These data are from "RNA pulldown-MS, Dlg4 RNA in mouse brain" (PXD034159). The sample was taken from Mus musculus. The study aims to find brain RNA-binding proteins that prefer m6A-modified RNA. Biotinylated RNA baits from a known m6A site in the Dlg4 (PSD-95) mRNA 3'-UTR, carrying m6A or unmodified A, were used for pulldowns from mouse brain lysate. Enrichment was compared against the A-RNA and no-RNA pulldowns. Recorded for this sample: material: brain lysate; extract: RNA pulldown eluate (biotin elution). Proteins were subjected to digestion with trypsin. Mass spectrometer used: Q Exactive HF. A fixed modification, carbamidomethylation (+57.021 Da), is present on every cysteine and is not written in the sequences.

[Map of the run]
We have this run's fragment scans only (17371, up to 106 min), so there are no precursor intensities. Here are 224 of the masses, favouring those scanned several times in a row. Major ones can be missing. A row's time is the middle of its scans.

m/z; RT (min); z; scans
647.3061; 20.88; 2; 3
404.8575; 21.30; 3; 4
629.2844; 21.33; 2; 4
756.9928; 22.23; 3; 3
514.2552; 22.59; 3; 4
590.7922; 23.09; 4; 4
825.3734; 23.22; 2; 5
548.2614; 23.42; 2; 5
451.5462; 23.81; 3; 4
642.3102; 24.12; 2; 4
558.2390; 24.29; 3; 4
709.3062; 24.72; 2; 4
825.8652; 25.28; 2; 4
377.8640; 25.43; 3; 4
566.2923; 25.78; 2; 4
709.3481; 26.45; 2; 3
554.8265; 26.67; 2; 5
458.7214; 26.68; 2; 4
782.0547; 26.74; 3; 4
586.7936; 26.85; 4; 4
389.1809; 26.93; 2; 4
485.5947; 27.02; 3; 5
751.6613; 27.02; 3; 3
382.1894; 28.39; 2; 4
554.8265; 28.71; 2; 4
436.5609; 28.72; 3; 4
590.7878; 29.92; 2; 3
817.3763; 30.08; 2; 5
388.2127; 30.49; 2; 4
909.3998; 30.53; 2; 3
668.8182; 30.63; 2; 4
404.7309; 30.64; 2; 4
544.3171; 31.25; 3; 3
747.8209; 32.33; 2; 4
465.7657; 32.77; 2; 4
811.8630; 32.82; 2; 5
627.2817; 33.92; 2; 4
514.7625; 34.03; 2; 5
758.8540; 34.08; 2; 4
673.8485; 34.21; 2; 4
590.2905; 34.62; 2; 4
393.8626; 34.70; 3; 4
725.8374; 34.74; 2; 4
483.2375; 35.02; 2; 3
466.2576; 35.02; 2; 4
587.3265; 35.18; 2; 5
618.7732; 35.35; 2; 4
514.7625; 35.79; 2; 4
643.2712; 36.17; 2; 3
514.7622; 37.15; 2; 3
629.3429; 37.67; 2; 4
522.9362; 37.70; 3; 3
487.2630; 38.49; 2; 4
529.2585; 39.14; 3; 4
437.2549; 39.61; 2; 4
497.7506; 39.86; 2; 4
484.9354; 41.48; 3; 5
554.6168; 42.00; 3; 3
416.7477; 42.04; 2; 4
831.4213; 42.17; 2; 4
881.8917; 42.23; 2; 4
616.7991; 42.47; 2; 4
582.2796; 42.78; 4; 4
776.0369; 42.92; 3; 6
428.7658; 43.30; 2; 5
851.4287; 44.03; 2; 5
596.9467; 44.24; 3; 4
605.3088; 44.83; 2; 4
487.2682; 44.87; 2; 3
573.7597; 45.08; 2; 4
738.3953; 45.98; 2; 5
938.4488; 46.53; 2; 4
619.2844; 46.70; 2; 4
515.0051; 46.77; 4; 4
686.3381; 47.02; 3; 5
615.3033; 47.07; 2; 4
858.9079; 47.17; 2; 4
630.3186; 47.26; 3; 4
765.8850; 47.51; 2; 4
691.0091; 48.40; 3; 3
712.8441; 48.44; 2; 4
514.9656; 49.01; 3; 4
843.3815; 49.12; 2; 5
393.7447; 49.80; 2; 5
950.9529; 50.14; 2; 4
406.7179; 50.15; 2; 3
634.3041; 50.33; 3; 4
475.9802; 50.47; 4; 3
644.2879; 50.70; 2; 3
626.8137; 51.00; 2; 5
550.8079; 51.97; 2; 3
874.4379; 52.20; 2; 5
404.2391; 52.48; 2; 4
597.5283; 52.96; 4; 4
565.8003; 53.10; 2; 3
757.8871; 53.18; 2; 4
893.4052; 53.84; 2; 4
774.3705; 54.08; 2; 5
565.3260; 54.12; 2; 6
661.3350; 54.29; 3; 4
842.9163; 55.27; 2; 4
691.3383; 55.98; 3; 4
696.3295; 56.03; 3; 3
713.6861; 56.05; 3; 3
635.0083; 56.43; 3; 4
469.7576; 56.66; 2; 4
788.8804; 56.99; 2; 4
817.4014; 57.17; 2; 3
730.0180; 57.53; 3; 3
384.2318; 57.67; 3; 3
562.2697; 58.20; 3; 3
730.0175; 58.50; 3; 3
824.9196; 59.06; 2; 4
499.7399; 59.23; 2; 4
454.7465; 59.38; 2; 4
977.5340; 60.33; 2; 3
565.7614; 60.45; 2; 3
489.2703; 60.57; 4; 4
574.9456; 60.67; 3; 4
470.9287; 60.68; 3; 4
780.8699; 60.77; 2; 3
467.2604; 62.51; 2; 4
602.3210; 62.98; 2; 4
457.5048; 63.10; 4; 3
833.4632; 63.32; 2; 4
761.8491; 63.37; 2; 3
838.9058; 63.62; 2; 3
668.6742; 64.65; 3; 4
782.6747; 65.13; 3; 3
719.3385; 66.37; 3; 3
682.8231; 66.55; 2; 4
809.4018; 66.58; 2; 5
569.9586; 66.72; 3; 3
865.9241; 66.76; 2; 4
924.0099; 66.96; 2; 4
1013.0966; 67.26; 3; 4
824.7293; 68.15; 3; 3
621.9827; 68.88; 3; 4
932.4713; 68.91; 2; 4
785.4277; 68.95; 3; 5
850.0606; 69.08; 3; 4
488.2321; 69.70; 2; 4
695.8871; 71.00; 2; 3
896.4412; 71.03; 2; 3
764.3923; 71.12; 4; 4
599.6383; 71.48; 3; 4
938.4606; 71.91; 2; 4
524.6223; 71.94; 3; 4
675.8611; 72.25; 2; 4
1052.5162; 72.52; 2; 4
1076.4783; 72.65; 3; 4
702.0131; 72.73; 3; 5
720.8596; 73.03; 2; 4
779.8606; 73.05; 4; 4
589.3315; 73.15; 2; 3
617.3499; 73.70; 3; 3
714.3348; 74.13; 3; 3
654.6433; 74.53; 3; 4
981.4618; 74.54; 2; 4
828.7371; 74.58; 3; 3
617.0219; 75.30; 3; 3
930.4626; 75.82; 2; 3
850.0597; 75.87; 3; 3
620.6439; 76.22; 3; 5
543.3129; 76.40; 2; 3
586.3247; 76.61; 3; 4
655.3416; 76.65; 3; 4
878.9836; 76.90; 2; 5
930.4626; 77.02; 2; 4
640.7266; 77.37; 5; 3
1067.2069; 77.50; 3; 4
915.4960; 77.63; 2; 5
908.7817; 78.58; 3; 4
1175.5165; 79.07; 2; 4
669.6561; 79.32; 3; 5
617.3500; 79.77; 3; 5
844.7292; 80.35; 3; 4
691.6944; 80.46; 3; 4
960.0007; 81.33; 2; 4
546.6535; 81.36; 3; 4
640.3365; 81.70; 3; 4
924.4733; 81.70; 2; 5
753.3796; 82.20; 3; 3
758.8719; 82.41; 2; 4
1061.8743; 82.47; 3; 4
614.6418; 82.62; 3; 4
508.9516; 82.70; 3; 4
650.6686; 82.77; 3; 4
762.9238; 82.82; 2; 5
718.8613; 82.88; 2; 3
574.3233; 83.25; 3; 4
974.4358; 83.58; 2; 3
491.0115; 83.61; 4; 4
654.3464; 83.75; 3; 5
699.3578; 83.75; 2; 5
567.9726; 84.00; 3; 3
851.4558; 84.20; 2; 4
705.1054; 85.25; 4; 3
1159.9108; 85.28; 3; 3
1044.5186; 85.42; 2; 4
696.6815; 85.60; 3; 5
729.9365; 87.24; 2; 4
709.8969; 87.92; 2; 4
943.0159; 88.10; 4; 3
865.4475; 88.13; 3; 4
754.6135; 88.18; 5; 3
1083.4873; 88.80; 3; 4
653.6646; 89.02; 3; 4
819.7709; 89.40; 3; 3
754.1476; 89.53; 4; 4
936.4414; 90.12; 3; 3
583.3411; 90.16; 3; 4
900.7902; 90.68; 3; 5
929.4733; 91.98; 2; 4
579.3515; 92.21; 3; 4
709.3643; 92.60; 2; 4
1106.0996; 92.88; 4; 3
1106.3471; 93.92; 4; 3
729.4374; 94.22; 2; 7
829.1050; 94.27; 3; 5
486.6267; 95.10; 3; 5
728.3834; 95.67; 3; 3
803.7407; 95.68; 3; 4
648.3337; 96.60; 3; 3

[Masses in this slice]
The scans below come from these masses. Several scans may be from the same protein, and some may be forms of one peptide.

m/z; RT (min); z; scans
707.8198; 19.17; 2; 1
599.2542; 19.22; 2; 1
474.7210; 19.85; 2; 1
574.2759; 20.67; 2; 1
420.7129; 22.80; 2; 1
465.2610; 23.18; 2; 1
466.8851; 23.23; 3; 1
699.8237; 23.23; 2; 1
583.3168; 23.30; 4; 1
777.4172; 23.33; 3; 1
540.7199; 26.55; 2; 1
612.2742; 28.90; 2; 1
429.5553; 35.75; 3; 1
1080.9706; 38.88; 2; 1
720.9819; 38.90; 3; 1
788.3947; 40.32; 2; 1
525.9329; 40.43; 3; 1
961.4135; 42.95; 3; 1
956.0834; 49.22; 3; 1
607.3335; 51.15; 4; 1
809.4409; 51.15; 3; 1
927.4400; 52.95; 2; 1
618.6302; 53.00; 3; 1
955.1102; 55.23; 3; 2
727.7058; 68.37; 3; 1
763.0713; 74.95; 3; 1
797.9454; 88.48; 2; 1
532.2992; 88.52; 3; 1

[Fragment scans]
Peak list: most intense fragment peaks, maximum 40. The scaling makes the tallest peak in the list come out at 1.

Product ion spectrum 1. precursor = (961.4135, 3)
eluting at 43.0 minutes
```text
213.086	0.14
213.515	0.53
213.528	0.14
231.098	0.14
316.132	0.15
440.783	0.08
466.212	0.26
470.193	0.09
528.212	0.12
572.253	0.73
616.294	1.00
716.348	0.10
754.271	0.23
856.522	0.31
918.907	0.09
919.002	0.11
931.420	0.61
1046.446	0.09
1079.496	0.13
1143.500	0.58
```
Annotation:
ion	m/z
y6	616.294
y9 +PAM(ox)	931.420
y9^2	466.212
y10 +D	1046.446
y11 +P	1143.500
y11^2	572.253
b2 +TE	231.098
y11-CH4SO	1079.496
b2-H2O	213.086
b7-H2O	716.348
internal PAM(ox)	316.132
internal PDPAM(ox)	528.212
Best match: TESTTTLDSETTSDVGNPDPAM(ox)PGGEEK
Est. probability: 0.60
Also possible: none of these (confidence 0.40)
From: Capping protein-inhibiting regulator of actin dynamics (Cracd, Q5PR69), if the peptide is right

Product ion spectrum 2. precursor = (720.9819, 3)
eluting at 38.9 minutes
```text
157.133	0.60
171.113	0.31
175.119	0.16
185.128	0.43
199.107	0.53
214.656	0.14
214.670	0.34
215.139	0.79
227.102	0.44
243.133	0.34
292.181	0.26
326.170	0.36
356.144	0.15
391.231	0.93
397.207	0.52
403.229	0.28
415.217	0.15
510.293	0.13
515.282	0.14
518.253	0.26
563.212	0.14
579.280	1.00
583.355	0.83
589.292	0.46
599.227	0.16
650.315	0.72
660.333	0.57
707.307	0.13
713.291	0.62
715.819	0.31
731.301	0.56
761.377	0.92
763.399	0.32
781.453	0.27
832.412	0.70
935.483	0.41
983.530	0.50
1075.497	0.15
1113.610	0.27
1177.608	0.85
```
Annotation:
ion	m/z
y1 +R	175.119
y3 +ID	403.229
y4 +D	518.253
y5 +A	589.292
y6 +A	660.333
y7 +T	761.377
y8 +A	832.412
y10 +NE	1075.497
y13^2 +PEE	715.819
b5	563.212
b7 +PA	731.301
y13-NH3^2	707.307
b7-H2O	713.291
internal PEE	356.144
internal PEENE	599.227
Best match: QM(ox)EGTPAPEENEATAADIDR
Est. probability: 0.99
From: Capping protein-inhibiting regulator of actin dynamics (Cracd, Q5PR69)

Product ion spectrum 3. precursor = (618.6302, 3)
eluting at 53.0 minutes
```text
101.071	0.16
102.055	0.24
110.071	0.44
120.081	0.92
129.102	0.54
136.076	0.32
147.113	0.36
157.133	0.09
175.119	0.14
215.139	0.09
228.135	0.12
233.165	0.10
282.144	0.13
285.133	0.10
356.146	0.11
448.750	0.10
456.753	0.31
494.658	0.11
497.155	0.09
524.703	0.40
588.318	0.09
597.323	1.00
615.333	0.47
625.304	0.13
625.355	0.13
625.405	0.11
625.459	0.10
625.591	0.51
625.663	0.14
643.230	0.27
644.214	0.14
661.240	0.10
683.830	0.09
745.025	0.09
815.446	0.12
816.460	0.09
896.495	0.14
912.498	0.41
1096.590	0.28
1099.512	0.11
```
Annotation:
ion	m/z
y1 +K	147.113
y5	615.333
y7 +SL	815.446
y8 +P	912.498
y8^2	456.753
y10 +PS	1096.590
y11^2 +P	597.323
b6	661.240
y1-H2O	129.102
y11-H2O^2	588.318
b6-H2O	643.230
b6-NH3	644.214
a1	102.055
internal PPS	282.144
internal PEE	356.146
Q immonium	101.071
Best match: ESSDNQPPSPSLPEELK
Est. probability: 0.90
From: Capping protein-inhibiting regulator of actin dynamics (Cracd, Q5PR69)

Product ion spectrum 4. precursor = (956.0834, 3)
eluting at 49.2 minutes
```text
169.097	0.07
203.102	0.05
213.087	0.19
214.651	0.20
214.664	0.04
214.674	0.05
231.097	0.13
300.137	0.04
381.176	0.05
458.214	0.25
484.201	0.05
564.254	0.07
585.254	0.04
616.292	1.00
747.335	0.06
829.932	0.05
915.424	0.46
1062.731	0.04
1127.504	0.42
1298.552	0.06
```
Annotation:
ion	m/z
y3^2 +EEK	203.102
y6 +PGG	616.292
y7 +M	747.335
y9 +PA	915.424
y9^2	458.214
y11 +PD	1127.504
y11^2	564.254
b2 +TE	231.097
y6-NH3^2	300.137
b2-H2O	213.087
internal PA	169.097
internal PDPA	381.176
Best match: TESTTTLDSETTSDVGNPDPAMPGGEEK
Est. probability: 0.90
From: Capping protein-inhibiting regulator of actin dynamics (Cracd, Q5PR69)

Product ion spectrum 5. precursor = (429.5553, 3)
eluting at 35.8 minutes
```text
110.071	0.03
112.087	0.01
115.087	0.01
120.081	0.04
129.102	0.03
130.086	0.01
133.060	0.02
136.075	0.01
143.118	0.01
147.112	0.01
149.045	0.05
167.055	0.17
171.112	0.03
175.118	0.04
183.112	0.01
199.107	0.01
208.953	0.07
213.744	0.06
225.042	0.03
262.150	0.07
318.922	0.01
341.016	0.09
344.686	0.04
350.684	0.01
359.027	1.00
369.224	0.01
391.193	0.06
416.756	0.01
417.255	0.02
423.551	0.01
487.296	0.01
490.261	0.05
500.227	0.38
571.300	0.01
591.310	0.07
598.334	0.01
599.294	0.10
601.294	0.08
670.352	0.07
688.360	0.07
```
Annotation:
ion	m/z
y1 +R	175.118
y2 +S	262.150
y3 +E	391.193
y4 +V	490.261
y5 +T	591.310
y6 +P	688.360
y6^2	344.686
b4	500.227
b5 +V	599.294
y6-H2O	670.352
a5	571.300
prec-H2O^3	423.551
R-NH3 immonium	112.087
Best match: RPMDVPTVESR
Est. probability: 0.99
From: Capping protein-inhibiting regulator of actin dynamics (Cracd, Q5PR69)

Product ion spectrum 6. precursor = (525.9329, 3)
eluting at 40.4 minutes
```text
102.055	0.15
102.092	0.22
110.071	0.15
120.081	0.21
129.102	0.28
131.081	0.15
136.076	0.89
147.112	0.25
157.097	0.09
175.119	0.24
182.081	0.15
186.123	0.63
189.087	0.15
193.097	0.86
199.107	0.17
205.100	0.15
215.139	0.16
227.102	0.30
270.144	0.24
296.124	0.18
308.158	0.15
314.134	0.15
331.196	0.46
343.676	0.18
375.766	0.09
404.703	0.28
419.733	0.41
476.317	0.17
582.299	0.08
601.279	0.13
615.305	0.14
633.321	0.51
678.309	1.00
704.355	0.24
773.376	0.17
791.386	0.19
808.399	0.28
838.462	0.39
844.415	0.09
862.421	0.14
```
Annotation:
ion	m/z
y1 +K	147.112
y3 +PS	331.196
y7	633.321
y8 +A	704.355
y9 +S	791.386
y10 +A	862.421
b2 +TS	189.087
b6	601.279
y1-H2O	129.102
y3-H2O^2	157.097
y7-H2O	615.305
y7-H2O^2	308.158
y8-H2O^2	343.676
y9-H2O	773.376
y10-H2O	844.415
b3-H2O	270.144
internal PES-H2O	296.124
internal PES	314.134
E immonium	102.055
Best match: TSVPESIASAGTGSPSK
Est. probability: 0.99
From: LIM and calponin homology domains-containing protein 1 (Limch1, Q3UH68)

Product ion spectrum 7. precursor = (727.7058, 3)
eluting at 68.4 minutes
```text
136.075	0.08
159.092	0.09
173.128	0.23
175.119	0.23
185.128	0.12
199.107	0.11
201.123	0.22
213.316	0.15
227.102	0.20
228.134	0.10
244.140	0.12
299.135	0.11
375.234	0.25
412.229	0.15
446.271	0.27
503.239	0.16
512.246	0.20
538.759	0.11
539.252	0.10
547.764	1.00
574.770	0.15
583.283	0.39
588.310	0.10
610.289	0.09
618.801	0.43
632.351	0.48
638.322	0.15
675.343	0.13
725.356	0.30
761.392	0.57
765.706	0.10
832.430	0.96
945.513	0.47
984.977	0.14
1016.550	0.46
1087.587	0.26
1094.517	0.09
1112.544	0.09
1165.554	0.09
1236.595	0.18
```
Annotation:
ion	m/z
y1 +R	175.119
y3 +SI	375.234
y4 +A	446.271
y5 +W	632.351
y6 +E	761.392
y7 +A	832.430
y8 +L	945.513
y9 +A	1016.550
y10 +A	1087.587
b2 +SR	244.140
b4 +PA	412.229
b6 +PE	638.322
b7 +S	725.356
b10^2 +PSN	512.246
b11 +A	1094.517
b11^2	547.764
b12 +A	1165.554
b12^2	583.283
b13 +A	1236.595
b13^2	618.801
b14^2 +L	675.343
b10-H2O^2	503.239
b11-H2O^2	538.759
b11-NH3^2	539.252
b12-NH3^2	574.770
b13-NH3^2	610.289
internal SI-CO	173.128
internal AL	185.128
internal PE-CO	199.107
internal SI	201.123
internal PE	227.102
internal PSN	299.135
W immonium	159.092
Best match: SRPAPESPSNAAALAEWASIR
Est. probability: 0.99
From: Capping protein-inhibiting regulator of actin dynamics (Cracd, Q5PR69)

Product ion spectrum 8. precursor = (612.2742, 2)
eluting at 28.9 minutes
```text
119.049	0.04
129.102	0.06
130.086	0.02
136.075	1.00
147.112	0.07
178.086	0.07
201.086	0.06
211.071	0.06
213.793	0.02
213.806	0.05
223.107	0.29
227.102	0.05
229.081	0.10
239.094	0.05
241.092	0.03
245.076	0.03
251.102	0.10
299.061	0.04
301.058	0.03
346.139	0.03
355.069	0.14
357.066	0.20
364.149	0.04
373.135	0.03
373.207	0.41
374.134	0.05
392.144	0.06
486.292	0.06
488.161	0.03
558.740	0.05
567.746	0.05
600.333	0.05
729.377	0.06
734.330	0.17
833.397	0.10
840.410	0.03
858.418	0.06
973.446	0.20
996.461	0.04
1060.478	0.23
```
Annotation:
ion	m/z
y1 +K	147.112
y3 +PE	373.207
y4 +L	486.292
y5 +N	600.333
y6 +E	729.377
y7 +E	858.418
y8 +D	973.446
y9 +S	1060.478
b2 +YS	251.102
y1-H2O	129.102
y1-NH3	130.086
y7-H2O	840.410
a2	223.107
internal PE	227.102
internal DE	245.076
internal EEN	373.135
internal DEEN	488.161
Y immonium	136.075
Best match: YSDEENLPEK
Est. probability: 0.99
From: Allograft inflammatory factor 1-like (Aif1l, Q9EQX4)

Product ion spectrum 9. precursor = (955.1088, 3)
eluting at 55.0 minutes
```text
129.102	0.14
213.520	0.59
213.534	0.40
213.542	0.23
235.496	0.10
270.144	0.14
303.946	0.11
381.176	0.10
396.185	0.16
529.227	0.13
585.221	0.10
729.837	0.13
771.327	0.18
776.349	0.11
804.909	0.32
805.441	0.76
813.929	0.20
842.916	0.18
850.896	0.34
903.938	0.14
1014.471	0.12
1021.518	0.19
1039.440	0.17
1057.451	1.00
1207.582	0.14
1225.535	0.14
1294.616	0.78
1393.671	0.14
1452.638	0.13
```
Annotation:
ion	m/z
y7	805.441
y9 +SE	1021.518
y11 +GE	1207.582
y12 +S	1294.616
y13 +V	1393.671
y18^2	903.938
b6	585.221
b8 +SV	771.327
b12	1057.451
b12^2	529.227
b14 +PA	1225.535
y1-H2O	129.102
b12-H2O	1039.440
b17-H2O	1452.638
b18-H2O^2	776.349
internal ATP	270.144
Best match: HSSTGDSVGGATPATGSVSGESEPEATFLK
Est. probability: 0.90
From: Capping protein-inhibiting regulator of actin dynamics (Cracd, Q5PR69)

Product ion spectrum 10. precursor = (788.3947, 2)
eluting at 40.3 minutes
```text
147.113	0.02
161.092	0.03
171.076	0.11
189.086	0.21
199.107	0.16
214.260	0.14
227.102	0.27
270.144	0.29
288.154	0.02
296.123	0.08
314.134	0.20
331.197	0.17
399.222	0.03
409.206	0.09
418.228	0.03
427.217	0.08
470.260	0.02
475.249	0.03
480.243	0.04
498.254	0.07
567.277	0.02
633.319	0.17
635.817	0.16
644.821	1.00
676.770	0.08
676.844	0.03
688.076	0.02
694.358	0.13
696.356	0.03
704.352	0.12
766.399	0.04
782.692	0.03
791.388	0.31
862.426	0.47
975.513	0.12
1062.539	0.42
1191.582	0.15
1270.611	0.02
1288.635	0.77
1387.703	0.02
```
Same neutral mass as scan 6, in a different charge state and at about the same time. Shared peaks include that scan's b2, y1, y3, y7, y8, y9 and y10.
Annotation:
ion	m/z
y1 +K	147.113
y3 +PS	331.197
y4 +S	418.228
y5 +G	475.249
y7 +GT	633.319
y8 +A	704.352
y9 +S	791.388
y10 +A	862.426
y11 +I	975.513
y12 +S	1062.539
y13 +E	1191.582
y14 +P	1288.635
y14^2	644.821
y15 +V	1387.703
y15^2	694.358
b2 +TS	189.086
b3 +V	288.154
y14-H2O^2	635.817
b2-H2O	171.076
b3-H2O	270.144
b7-H2O	696.356
a2	161.092
internal PE-CO	199.107
internal PE	227.102
internal PES-H2O	296.123
internal PES	314.134
internal PESI	427.217
internal PESIA	498.254
Best match: TSVPESIASAGTGSPSK
Est. probability: 0.99
From: LIM and calponin homology domains-containing protein 1 (Limch1, Q3UH68)

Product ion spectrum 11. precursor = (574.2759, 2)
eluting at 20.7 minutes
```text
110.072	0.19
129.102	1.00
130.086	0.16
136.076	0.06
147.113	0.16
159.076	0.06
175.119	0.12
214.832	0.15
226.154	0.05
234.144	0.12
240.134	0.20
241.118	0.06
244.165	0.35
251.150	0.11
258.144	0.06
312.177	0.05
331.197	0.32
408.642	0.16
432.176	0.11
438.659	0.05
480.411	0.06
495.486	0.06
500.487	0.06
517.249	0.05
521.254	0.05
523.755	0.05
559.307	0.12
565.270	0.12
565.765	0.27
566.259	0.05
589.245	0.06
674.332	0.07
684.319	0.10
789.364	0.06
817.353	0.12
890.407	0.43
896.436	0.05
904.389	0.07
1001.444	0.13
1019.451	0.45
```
Annotation:
ion	m/z
y1 +K	147.113
y2 +P	244.165
y3 +S	331.197
y5 +ID	559.307
y6 +D	674.332
y7 +D	789.364
y8 +T	890.407
y9 +E	1019.451
b2 +KE	258.144
b5 +TDD	589.245
b7 +ID	817.353
b8 +S	904.389
b9 +P	1001.444
y1-H2O	129.102
y1-NH3	130.086
y2-H2O	226.154
b2-H2O	240.134
b2-NH3	241.118
b6-H2O	684.319
prec-H2O^2	565.270
prec-NH3^2	565.765
Best match: KETDDIDSPK
Est. probability: 0.99
From: LIM and calponin homology domains-containing protein 1 (Limch1, Q3UH68)

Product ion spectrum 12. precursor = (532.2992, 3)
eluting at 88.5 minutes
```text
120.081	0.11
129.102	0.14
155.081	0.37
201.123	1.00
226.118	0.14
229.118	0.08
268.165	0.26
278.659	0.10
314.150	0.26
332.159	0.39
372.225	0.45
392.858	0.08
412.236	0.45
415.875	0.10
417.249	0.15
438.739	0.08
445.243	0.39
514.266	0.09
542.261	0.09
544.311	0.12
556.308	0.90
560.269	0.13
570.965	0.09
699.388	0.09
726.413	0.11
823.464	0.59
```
Annotation:
ion	m/z
y3 +PQK	372.225
y5 +PS	556.308
y5^2	278.659
y7 +GL	726.413
y8 +P	823.464
y8^2	412.236
b2 +DL	229.118
b5 +PSF	560.269
y1-H2O	129.102
b5-H2O	542.261
a2	201.123
internal PG	155.081
internal PQ	226.118
internal PGL	268.165
internal PSF-H2O	314.150
internal PSF	332.159
internal LPSF	445.243
internal PSFLV	544.311
F immonium	120.081
Best match: DLPSFLVPGLPSPQK
Est. probability: 0.90
From: Capping protein-inhibiting regulator of actin dynamics (Cracd, Q5PR69)

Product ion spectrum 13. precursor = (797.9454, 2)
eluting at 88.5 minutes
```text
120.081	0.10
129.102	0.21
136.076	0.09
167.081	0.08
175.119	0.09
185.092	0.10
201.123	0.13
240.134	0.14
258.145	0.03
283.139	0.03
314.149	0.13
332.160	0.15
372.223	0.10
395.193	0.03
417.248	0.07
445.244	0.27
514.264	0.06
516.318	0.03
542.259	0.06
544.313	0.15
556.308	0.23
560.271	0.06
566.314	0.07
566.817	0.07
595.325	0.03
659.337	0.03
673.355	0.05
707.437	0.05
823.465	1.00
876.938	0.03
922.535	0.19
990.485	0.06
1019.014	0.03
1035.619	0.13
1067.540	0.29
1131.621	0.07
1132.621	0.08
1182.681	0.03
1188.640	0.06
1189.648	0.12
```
Same neutral mass as scan 12, at another charge and at about the same time. Shared peaks include scan 12's b5, y3, y5 and y8.
Annotation:
ion	m/z
y3 +PQK	372.223
y5 +PS	556.308
y8 +PGL	823.465
y9 +V	922.535
y10 +L	1035.619
y11 +F	1182.681
b5	560.271
b6 +L	673.355
y1-H2O	129.102
y2-NH3	258.145
b4-H2O	395.193
b5-H2O	542.259
a2	201.123
internal PS-H2O	167.081
internal PS	185.092
internal PSF-H2O	314.149
internal PSF	332.160
internal LPSF	445.244
internal PSFLV	544.313
F immonium	120.081
Best match: DLPSFLVPGLPSPQK
Est. probability: 0.90
From: Capping protein-inhibiting regulator of actin dynamics (Cracd, Q5PR69)

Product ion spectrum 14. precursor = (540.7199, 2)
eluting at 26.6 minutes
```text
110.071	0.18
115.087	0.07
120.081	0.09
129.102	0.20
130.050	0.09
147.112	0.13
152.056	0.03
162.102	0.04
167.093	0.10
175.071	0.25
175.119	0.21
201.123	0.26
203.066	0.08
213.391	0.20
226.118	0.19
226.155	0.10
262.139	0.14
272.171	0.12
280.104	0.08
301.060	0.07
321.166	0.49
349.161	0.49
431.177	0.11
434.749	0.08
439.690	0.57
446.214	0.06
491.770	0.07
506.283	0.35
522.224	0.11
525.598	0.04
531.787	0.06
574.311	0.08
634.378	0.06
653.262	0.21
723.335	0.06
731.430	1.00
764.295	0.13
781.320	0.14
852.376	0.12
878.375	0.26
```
Annotation:
ion	m/z
y1 +K	147.112
y2 +D	262.139
y4 +ME	522.224
y5 +M	653.262
y6 +Q	781.320
y7 +P	878.375
y7^2	439.690
b2 +DS	203.066
y1-H2O	129.102
y6-NH3	764.295
y7-NH3^2	431.177
a2	175.071
Best match: DSPQMMEDK
Est. probability: 0.99
From: Proline-rich protein 3 (Prr3, Q811B5)

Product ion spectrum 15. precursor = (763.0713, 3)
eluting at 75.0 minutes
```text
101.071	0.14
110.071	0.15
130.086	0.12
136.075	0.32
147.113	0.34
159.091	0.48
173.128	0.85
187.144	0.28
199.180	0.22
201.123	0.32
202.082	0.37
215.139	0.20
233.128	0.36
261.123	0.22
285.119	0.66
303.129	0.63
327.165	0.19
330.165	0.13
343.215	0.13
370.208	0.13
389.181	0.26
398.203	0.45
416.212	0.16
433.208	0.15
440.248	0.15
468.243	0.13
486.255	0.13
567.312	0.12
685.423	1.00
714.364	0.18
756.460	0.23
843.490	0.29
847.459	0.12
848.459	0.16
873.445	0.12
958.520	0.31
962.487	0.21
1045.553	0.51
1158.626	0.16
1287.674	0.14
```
Annotation:
ion	m/z
y1 +K	147.113
y7	685.423
y7^2	343.215
y8 +A	756.460
y9 +S	843.490
y10 +D	958.520
y11 +S	1045.553
y12 +I	1158.626
y13 +E	1287.674
b2 +SN	202.082
b3 +T	303.129
b4 +L	416.212
y1-NH3	130.086
b3-H2O	285.119
b4-H2O	398.203
internal VT-CO	173.128
internal TL-CO	187.144
internal VT	201.123
internal TL	215.139
internal APSA	327.165
internal TVE	330.165
internal PSAAL	440.248
internal PTSVT	486.255
Best match: SNTLPTSVTVEISDSAPSAALVK
Est. probability: 0.99
From: Capping protein-inhibiting regulator of actin dynamics (Cracd, Q5PR69)

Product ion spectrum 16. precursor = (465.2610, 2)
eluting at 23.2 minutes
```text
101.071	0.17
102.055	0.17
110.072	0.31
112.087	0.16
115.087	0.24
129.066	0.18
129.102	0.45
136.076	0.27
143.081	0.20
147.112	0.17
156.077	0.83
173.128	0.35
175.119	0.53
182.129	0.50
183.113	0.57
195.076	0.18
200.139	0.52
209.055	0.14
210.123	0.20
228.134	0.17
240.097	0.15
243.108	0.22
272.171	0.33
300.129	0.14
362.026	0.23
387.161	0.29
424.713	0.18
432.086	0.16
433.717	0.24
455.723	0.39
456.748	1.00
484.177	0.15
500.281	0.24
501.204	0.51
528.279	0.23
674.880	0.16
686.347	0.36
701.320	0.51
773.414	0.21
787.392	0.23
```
Annotation:
ion	m/z
y1 +R	175.119
y6	773.414
b4	528.279
a4	500.281
prec-NH3^2	456.748
E immonium	102.055
R-NH3 immonium	112.087
Best match: RLEEINR
Est. probability: 0.80
Also possible: RLEENIR (confidence 0.05); none of these (confidence 0.15)
From: Allograft inflammatory factor 1-like (Aif1l, Q9EQX4) (or a close relative), if the peptide is right

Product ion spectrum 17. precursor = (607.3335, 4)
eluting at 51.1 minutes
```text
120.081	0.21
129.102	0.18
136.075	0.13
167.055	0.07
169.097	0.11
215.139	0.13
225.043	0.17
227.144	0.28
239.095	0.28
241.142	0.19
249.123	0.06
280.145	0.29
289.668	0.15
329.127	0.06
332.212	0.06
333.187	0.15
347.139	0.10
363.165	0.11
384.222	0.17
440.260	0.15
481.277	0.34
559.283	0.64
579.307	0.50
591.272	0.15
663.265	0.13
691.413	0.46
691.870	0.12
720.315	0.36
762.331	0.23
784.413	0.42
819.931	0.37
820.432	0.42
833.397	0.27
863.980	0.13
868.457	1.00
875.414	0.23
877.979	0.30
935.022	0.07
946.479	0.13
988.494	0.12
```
Annotation:
ion	m/z
y3 +TGR	333.187
y5 +PE	559.283
y5^2	280.145
y12^2	691.870
y14^2 +GQ	784.413
y15^2 +A	819.931
y16^2 +P	868.457
y16^3	579.307
b4	384.222
b5 +P	481.277
b5^2	241.142
b6^2 +P	289.668
b7 +L	691.413
b17^2	877.979
internal PA	169.097
y15^2 13C	820.432
Best match: KPASPPLPAGQQERPSLIPETGR
Est. probability: 0.90
From: Capping protein-inhibiting regulator of actin dynamics (Cracd, Q5PR69)
Probable second peptide in the scan: KM(ox)EEEVLLLEDQNSK, charge 3, m/z 607.64; its peaks: y5 591.272, b5 663.265, y6 720.315, b6 762.331, y7 833.397, b7 875.414, y8 946.479, b8 988.494

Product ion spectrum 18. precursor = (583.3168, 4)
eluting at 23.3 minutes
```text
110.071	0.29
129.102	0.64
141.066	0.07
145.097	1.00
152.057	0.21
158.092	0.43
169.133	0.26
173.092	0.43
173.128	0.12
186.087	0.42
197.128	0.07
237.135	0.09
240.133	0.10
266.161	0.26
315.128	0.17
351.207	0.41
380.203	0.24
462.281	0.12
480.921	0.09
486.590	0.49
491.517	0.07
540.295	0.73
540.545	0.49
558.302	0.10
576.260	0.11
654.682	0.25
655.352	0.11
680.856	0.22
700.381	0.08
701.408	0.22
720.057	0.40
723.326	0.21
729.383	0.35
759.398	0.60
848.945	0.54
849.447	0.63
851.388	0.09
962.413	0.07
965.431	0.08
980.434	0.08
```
Annotation:
ion	m/z
y7	759.398
y7^2	380.203
y12^2	680.856
y13^2 +P	729.383
y13^3	486.590
y16^2 +PAA	848.945
y18^3 +HK	654.682
y20^3 +PV	720.057
y20^4	540.295
b2 +TA	173.092
y1-NH3	158.092
a2	145.097
internal PV-CO	169.133
internal PV	197.128
internal VH	237.135
internal PAA	240.133
internal HK	266.161
internal PVHK	462.281
H immonium	110.071
y20^4 13C	540.545
y16^2 13C	849.447
Best match: TAPVHKPAAPSEEKKPETAVSR
Est. probability: 0.90
From: Capping protein-inhibiting regulator of actin dynamics (Cracd, Q5PR69)

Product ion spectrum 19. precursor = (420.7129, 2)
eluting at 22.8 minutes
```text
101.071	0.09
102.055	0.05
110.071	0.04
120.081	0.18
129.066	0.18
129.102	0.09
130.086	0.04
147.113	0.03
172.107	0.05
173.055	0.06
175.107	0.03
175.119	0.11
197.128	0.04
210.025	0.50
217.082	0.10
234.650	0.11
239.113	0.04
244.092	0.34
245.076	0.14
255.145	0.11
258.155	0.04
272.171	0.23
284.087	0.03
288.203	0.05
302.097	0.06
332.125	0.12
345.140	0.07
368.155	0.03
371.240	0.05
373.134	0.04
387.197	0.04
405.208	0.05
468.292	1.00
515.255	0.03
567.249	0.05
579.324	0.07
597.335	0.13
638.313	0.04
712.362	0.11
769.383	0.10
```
Annotation:
ion	m/z
y1 +R	175.119
y2 +P	272.171
y3 +V	371.240
y4 +P	468.292
y4^2	234.650
y5 +E	597.335
y6 +D	712.362
y7 +G	769.383
b2 +AG	129.066
b3 +D	244.092
b4 +E	373.134
y2-NH3	255.145
y5-H2O	579.324
a2	101.071
a4	345.140
internal GD	173.055
internal PV	197.128
internal DE-CO	217.082
internal DE	245.076
internal GDE-H2O	284.087
internal GDE	302.097
E immonium	102.055
Best match: AGDEPVPR
Est. probability: 0.99
From: Capping protein-inhibiting regulator of actin dynamics (Cracd, Q5PR69)

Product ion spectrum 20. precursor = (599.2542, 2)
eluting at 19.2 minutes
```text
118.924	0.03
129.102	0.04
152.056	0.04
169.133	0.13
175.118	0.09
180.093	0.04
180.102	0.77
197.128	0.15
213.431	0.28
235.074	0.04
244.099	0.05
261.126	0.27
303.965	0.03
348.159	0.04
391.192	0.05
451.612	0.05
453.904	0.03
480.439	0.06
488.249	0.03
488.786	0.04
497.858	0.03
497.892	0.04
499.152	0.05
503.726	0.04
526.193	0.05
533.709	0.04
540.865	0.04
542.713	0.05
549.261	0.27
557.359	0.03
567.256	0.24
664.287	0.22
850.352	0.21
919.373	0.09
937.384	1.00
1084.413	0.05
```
Annotation:
ion	m/z
y1 +R	175.118
y3 +SE	391.192
y5 +GT	549.261
y6 +D	664.287
y8 +GE	850.352
y9 +S	937.384
y10 +M(ox)	1084.413
y10^2	542.713
b2 +LM(ox)	261.126
b3 +S	348.159
y9-H2O	919.373
y10-H2O^2	533.709
b2-CH4SO	197.128
prec-CH4SO^2	567.256
internal M(ox)S	235.074
Best match: LM(ox)SGEDGTSER
Est. probability: 0.99
From: LIM and calponin homology domains-containing protein 1 (Limch1, Q3UH68)

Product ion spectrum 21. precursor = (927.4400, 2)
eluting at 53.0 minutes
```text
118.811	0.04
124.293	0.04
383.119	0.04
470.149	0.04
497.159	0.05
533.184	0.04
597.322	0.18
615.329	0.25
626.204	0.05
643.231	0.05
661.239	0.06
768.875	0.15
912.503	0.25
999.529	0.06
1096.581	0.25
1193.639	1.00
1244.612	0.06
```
Same neutral mass as scan 3, at another charge and at about the same time. The peaks in common include scan 3's b6, y5, y8, y10 and y11^2.
Annotation:
ion	m/z
y5	615.329
y8 +PSL	912.503
y9 +S	999.529
y10 +P	1096.581
y11 +P	1193.639
y11^2	597.322
b5	533.184
b6 +Q	661.239
b6-H2O	643.231
Best match: ESSDNQPPSPSLPEELK
Est. probability: 0.90
From: Capping protein-inhibiting regulator of actin dynamics (Cracd, Q5PR69)

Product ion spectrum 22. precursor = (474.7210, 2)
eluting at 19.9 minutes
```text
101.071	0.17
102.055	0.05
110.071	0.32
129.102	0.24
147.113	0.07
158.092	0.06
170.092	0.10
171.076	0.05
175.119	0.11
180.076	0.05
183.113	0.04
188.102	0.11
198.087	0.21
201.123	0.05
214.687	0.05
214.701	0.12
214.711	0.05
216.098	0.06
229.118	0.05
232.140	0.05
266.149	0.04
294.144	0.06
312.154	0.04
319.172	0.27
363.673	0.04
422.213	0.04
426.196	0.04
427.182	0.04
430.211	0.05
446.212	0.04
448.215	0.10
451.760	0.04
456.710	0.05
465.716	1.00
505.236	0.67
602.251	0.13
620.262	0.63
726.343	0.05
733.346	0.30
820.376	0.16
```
Annotation:
ion	m/z
y1 +R	175.119
y2 +G	232.140
y3 +S	319.172
y4 +E	448.215
y5 +G	505.236
y6 +D	620.262
y7 +L	733.346
y8 +S	820.376
b2 +QS	216.098
y1-NH3	158.092
y6-H2O	602.251
b2-H2O	198.087
b3-NH3	312.154
b4-H2O	426.196
b4-NH3	427.182
a1	101.071
a2	188.102
prec-H2O^2	465.716
internal SL-H2O	183.113
internal SL	201.123
internal LD	229.118
E immonium	102.055
Best match: QSLDGESGR
Est. probability: 0.99
From: Capping protein-inhibiting regulator of actin dynamics (Cracd, Q5PR69)

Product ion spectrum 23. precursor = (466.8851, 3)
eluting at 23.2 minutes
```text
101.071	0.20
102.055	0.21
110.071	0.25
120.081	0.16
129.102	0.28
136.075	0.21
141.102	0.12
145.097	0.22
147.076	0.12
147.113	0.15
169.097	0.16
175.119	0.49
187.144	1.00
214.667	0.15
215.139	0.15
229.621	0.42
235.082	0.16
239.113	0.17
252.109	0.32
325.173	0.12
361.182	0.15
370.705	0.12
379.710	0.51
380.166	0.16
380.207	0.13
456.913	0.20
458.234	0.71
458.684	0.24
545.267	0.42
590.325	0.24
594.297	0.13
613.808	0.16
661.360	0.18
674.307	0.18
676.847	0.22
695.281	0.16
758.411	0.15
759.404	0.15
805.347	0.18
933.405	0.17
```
Annotation:
ion	m/z
y1 +R	175.119
y3 +GE	361.182
y4 +P	458.234
y4^2	229.621
y5 +S	545.267
y6 +E	674.307
y7 +M	805.347
y8 +Q	933.405
b2 +TI	215.139
b5 +NHQ	594.297
a2	187.144
internal NH	252.109
internal NHQ	380.166
Q immonium	101.071
E immonium	102.055
H immonium	110.071
Best match: TINHQMESPGER
Est. probability: 0.99
From: LIM and calponin homology domains-containing protein 1 (Limch1, Q3UH68)

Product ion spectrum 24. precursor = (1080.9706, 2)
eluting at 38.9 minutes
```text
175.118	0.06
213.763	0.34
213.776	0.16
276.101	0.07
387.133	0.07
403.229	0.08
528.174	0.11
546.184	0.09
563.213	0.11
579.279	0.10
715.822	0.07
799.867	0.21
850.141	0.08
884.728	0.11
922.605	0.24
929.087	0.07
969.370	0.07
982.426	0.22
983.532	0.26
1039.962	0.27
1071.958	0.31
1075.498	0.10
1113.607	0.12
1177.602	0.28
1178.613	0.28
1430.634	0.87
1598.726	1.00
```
Same neutral mass as scan 2, at another charge and at about the same time. Shared peaks include that scan's b5, y1, y3, y10 and y13^2.
Annotation:
ion	m/z
y1 +R	175.118
y3 +ID	403.229
y10	1075.498
y13 +PEE	1430.634
y13^2	715.822
y15 +PA	1598.726
y15^2	799.867
b2 +QM(ox)	276.101
b5 +EGT	563.213
b3-H2O	387.133
b5-NH3	546.184
prec-H2O^2	1071.958
Best match: QM(ox)EGTPAPEENEATAADIDR
Est. probability: 0.90
From: Capping protein-inhibiting regulator of actin dynamics (Cracd, Q5PR69)

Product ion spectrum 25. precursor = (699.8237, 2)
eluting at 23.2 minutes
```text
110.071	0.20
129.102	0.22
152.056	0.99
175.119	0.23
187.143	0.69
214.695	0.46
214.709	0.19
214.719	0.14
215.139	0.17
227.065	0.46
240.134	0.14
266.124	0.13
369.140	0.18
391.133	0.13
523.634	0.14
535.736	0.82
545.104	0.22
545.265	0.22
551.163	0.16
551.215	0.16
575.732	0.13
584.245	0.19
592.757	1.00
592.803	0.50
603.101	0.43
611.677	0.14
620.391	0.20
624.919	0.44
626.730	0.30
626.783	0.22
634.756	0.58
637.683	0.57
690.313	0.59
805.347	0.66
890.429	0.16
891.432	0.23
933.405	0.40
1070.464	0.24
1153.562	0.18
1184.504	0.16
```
Same neutral mass as scan 23, at another charge and at about the same time. Recurring here: that scan's b2, y1, y5, y7 and y8.
Annotation:
ion	m/z
y1 +R	175.119
y5	545.265
y7 +ME	805.347
y8 +Q	933.405
y9 +H	1070.464
y9^2	535.736
y10 +N	1184.504
y10^2	592.757
b2 +TI	215.139
y10-NH3^2	584.245
a2	187.143
H immonium	110.071
Best match: TINHQMESPGER
Est. probability: 0.99
From: LIM and calponin homology domains-containing protein 1 (Limch1, Q3UH68)

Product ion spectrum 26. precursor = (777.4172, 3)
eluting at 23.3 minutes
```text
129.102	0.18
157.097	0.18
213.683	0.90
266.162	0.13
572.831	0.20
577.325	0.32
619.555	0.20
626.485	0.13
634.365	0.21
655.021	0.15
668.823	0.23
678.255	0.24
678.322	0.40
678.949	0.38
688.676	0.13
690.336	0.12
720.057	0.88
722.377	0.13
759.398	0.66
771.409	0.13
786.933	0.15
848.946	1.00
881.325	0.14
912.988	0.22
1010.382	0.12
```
The same neutral mass as scan 18, in a different charge state and at about the same time. Recurring here: that scan's y7, y16^2 and y20^3.
Annotation:
ion	m/z
y7	759.398
y16^2	848.946
y17^2 +K	912.988
y20^3 +PVH	720.057
b6	634.365
b14^2	722.377
prec-H2O^3	771.409
Best match: TAPVHKPAAPSEEKKPETAVSR
Est. probability: 0.60
Also possible: none of these (confidence 0.40)
From: Capping protein-inhibiting regulator of actin dynamics (Cracd, Q5PR69), if the peptide is right

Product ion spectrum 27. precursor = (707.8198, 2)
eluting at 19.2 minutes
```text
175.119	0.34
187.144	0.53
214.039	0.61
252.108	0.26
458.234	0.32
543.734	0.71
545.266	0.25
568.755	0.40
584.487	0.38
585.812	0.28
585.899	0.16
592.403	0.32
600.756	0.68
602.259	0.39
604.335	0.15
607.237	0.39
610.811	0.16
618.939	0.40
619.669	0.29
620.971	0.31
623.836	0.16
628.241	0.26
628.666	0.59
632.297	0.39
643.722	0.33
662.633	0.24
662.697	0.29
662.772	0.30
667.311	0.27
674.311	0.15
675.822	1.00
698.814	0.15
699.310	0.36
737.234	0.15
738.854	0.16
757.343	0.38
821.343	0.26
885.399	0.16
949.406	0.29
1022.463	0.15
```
Against scan 23, the neutral mass is about 15.99 Da heavier. Recurring here: scan 23's y1, y4, y5 and y6. Shifted by that mass: scan 23's y7 to 821.343, y8 to 949.406.
Annotation:
ion	m/z
y1 +R	175.119
y4 +PGE	458.234
y5 +S	545.266
y6 +E	674.311
y7 +M(ox)	821.343
y8 +Q	949.406
y9^2 +H	543.734
y10^2 +N	600.756
y7-CH4SO	757.343
y8-CH4SO	885.399
y9-CH4SO	1022.463
y10-CH4SO^2	568.755
a2	187.144
prec-CH4SO^2	675.822
prec-H2O^2	698.814
prec-NH3^2	699.310
Best match: TINHQM(ox)ESPGER
Est. probability: 0.99
From: LIM and calponin homology domains-containing protein 1 (Limch1, Q3UH68)

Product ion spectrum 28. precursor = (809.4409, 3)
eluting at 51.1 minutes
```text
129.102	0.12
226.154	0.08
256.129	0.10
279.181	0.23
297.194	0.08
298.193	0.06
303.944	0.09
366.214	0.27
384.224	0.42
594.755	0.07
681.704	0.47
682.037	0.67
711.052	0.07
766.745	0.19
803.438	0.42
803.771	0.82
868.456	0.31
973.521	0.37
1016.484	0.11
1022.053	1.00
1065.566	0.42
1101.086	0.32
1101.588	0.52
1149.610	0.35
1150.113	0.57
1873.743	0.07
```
Annotation:
ion	m/z
y16^2	868.456
y18^2 +PL	973.521
y19^2 +P	1022.053
y20^2 +S	1065.566
y21^2 +A	1101.086
y22^2 +P	1149.610
y22^3	766.745
b2 +KP	226.154
b3 +A	297.194
b4 +S	384.224
b3-H2O	279.181
b4-H2O	366.214
prec-H2O^3	803.438
prec-NH3^3	803.771
internal PAS	256.129
y21^2 13C	1101.588
y22^2 13C	1150.113
Best match: KPASPPLPAGQQERPSLIPETGR
Est. probability: 0.90
From: Capping protein-inhibiting regulator of actin dynamics (Cracd, Q5PR69)

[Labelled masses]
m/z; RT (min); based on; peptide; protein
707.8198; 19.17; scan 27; TINHQM(ox)ESPGER; Limch1
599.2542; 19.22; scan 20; LM(ox)SGEDGTSER; Limch1
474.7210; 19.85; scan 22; QSLDGESGR; Cracd
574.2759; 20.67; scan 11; KETDDIDSPK; Limch1
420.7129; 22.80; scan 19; AGDEPVPR; Cracd
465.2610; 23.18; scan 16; RLEEINR (uncertain); Aif1l (or a close relative), if the peptide is right
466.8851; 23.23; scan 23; TINHQMESPGER; Limch1
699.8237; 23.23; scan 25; TINHQMESPGER; Limch1
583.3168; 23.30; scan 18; TAPVHKPAAPSEEKKPETAVSR; Cracd
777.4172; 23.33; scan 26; TAPVHKPAAPSEEKKPETAVSR (uncertain); Cracd, if the peptide is right
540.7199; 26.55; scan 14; DSPQMMEDK; Prr3
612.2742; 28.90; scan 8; YSDEENLPEK; Aif1l
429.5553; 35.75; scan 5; RPMDVPTVESR; Cracd
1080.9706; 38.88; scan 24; QM(ox)EGTPAPEENEATAADIDR; Cracd
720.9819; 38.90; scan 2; QM(ox)EGTPAPEENEATAADIDR; Cracd
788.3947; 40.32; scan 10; TSVPESIASAGTGSPSK; Limch1
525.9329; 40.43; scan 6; TSVPESIASAGTGSPSK; Limch1
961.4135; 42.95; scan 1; TESTTTLDSETTSDVGNPDPAM(ox)PGGEEK (uncertain); Cracd, if the peptide is right
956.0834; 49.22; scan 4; TESTTTLDSETTSDVGNPDPAMPGGEEK; Cracd
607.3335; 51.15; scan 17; KPASPPLPAGQQERPSLIPETGR; Cracd
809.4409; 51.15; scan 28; KPASPPLPAGQQERPSLIPETGR; Cracd
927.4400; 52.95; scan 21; ESSDNQPPSPSLPEELK; Cracd
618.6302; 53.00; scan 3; ESSDNQPPSPSLPEELK; Cracd
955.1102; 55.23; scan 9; HSSTGDSVGGATPATGSVSGESEPEATFLK; Cracd
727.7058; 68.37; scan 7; SRPAPESPSNAAALAEWASIR; Cracd
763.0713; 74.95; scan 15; SNTLPTSVTVEISDSAPSAALVK; Cracd
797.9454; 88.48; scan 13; DLPSFLVPGLPSPQK; Cracd
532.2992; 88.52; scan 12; DLPSFLVPGLPSPQK; Cracd

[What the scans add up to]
- Scans 2, 3, 4, 5, 7, 9, 12, 13, 15, 17, 18, 19, 21, 22, 24 and 28: 12 peptides of Capping protein-inhibiting regulator of actin dynamics (Cracd, Q5PR69). These scans cover residues 578-597, 708-718, 724-744, 764-771, 809-817, 856-870, 875-902, 933-962, 1068-1084, 1097-1119, 1199-1220 and 1230-1252 of its 1291 residues. Scans 1 and 26 may belong here too.
- Scans 6, 10, 11, 20, 23, 25 and 27: 4 peptides of LIM and calponin homology domains-containing protein 1 (Limch1, Q3UH68). These scans cover residues 162-171, 395-405, 510-526 and 966-977 of its 1057 residues.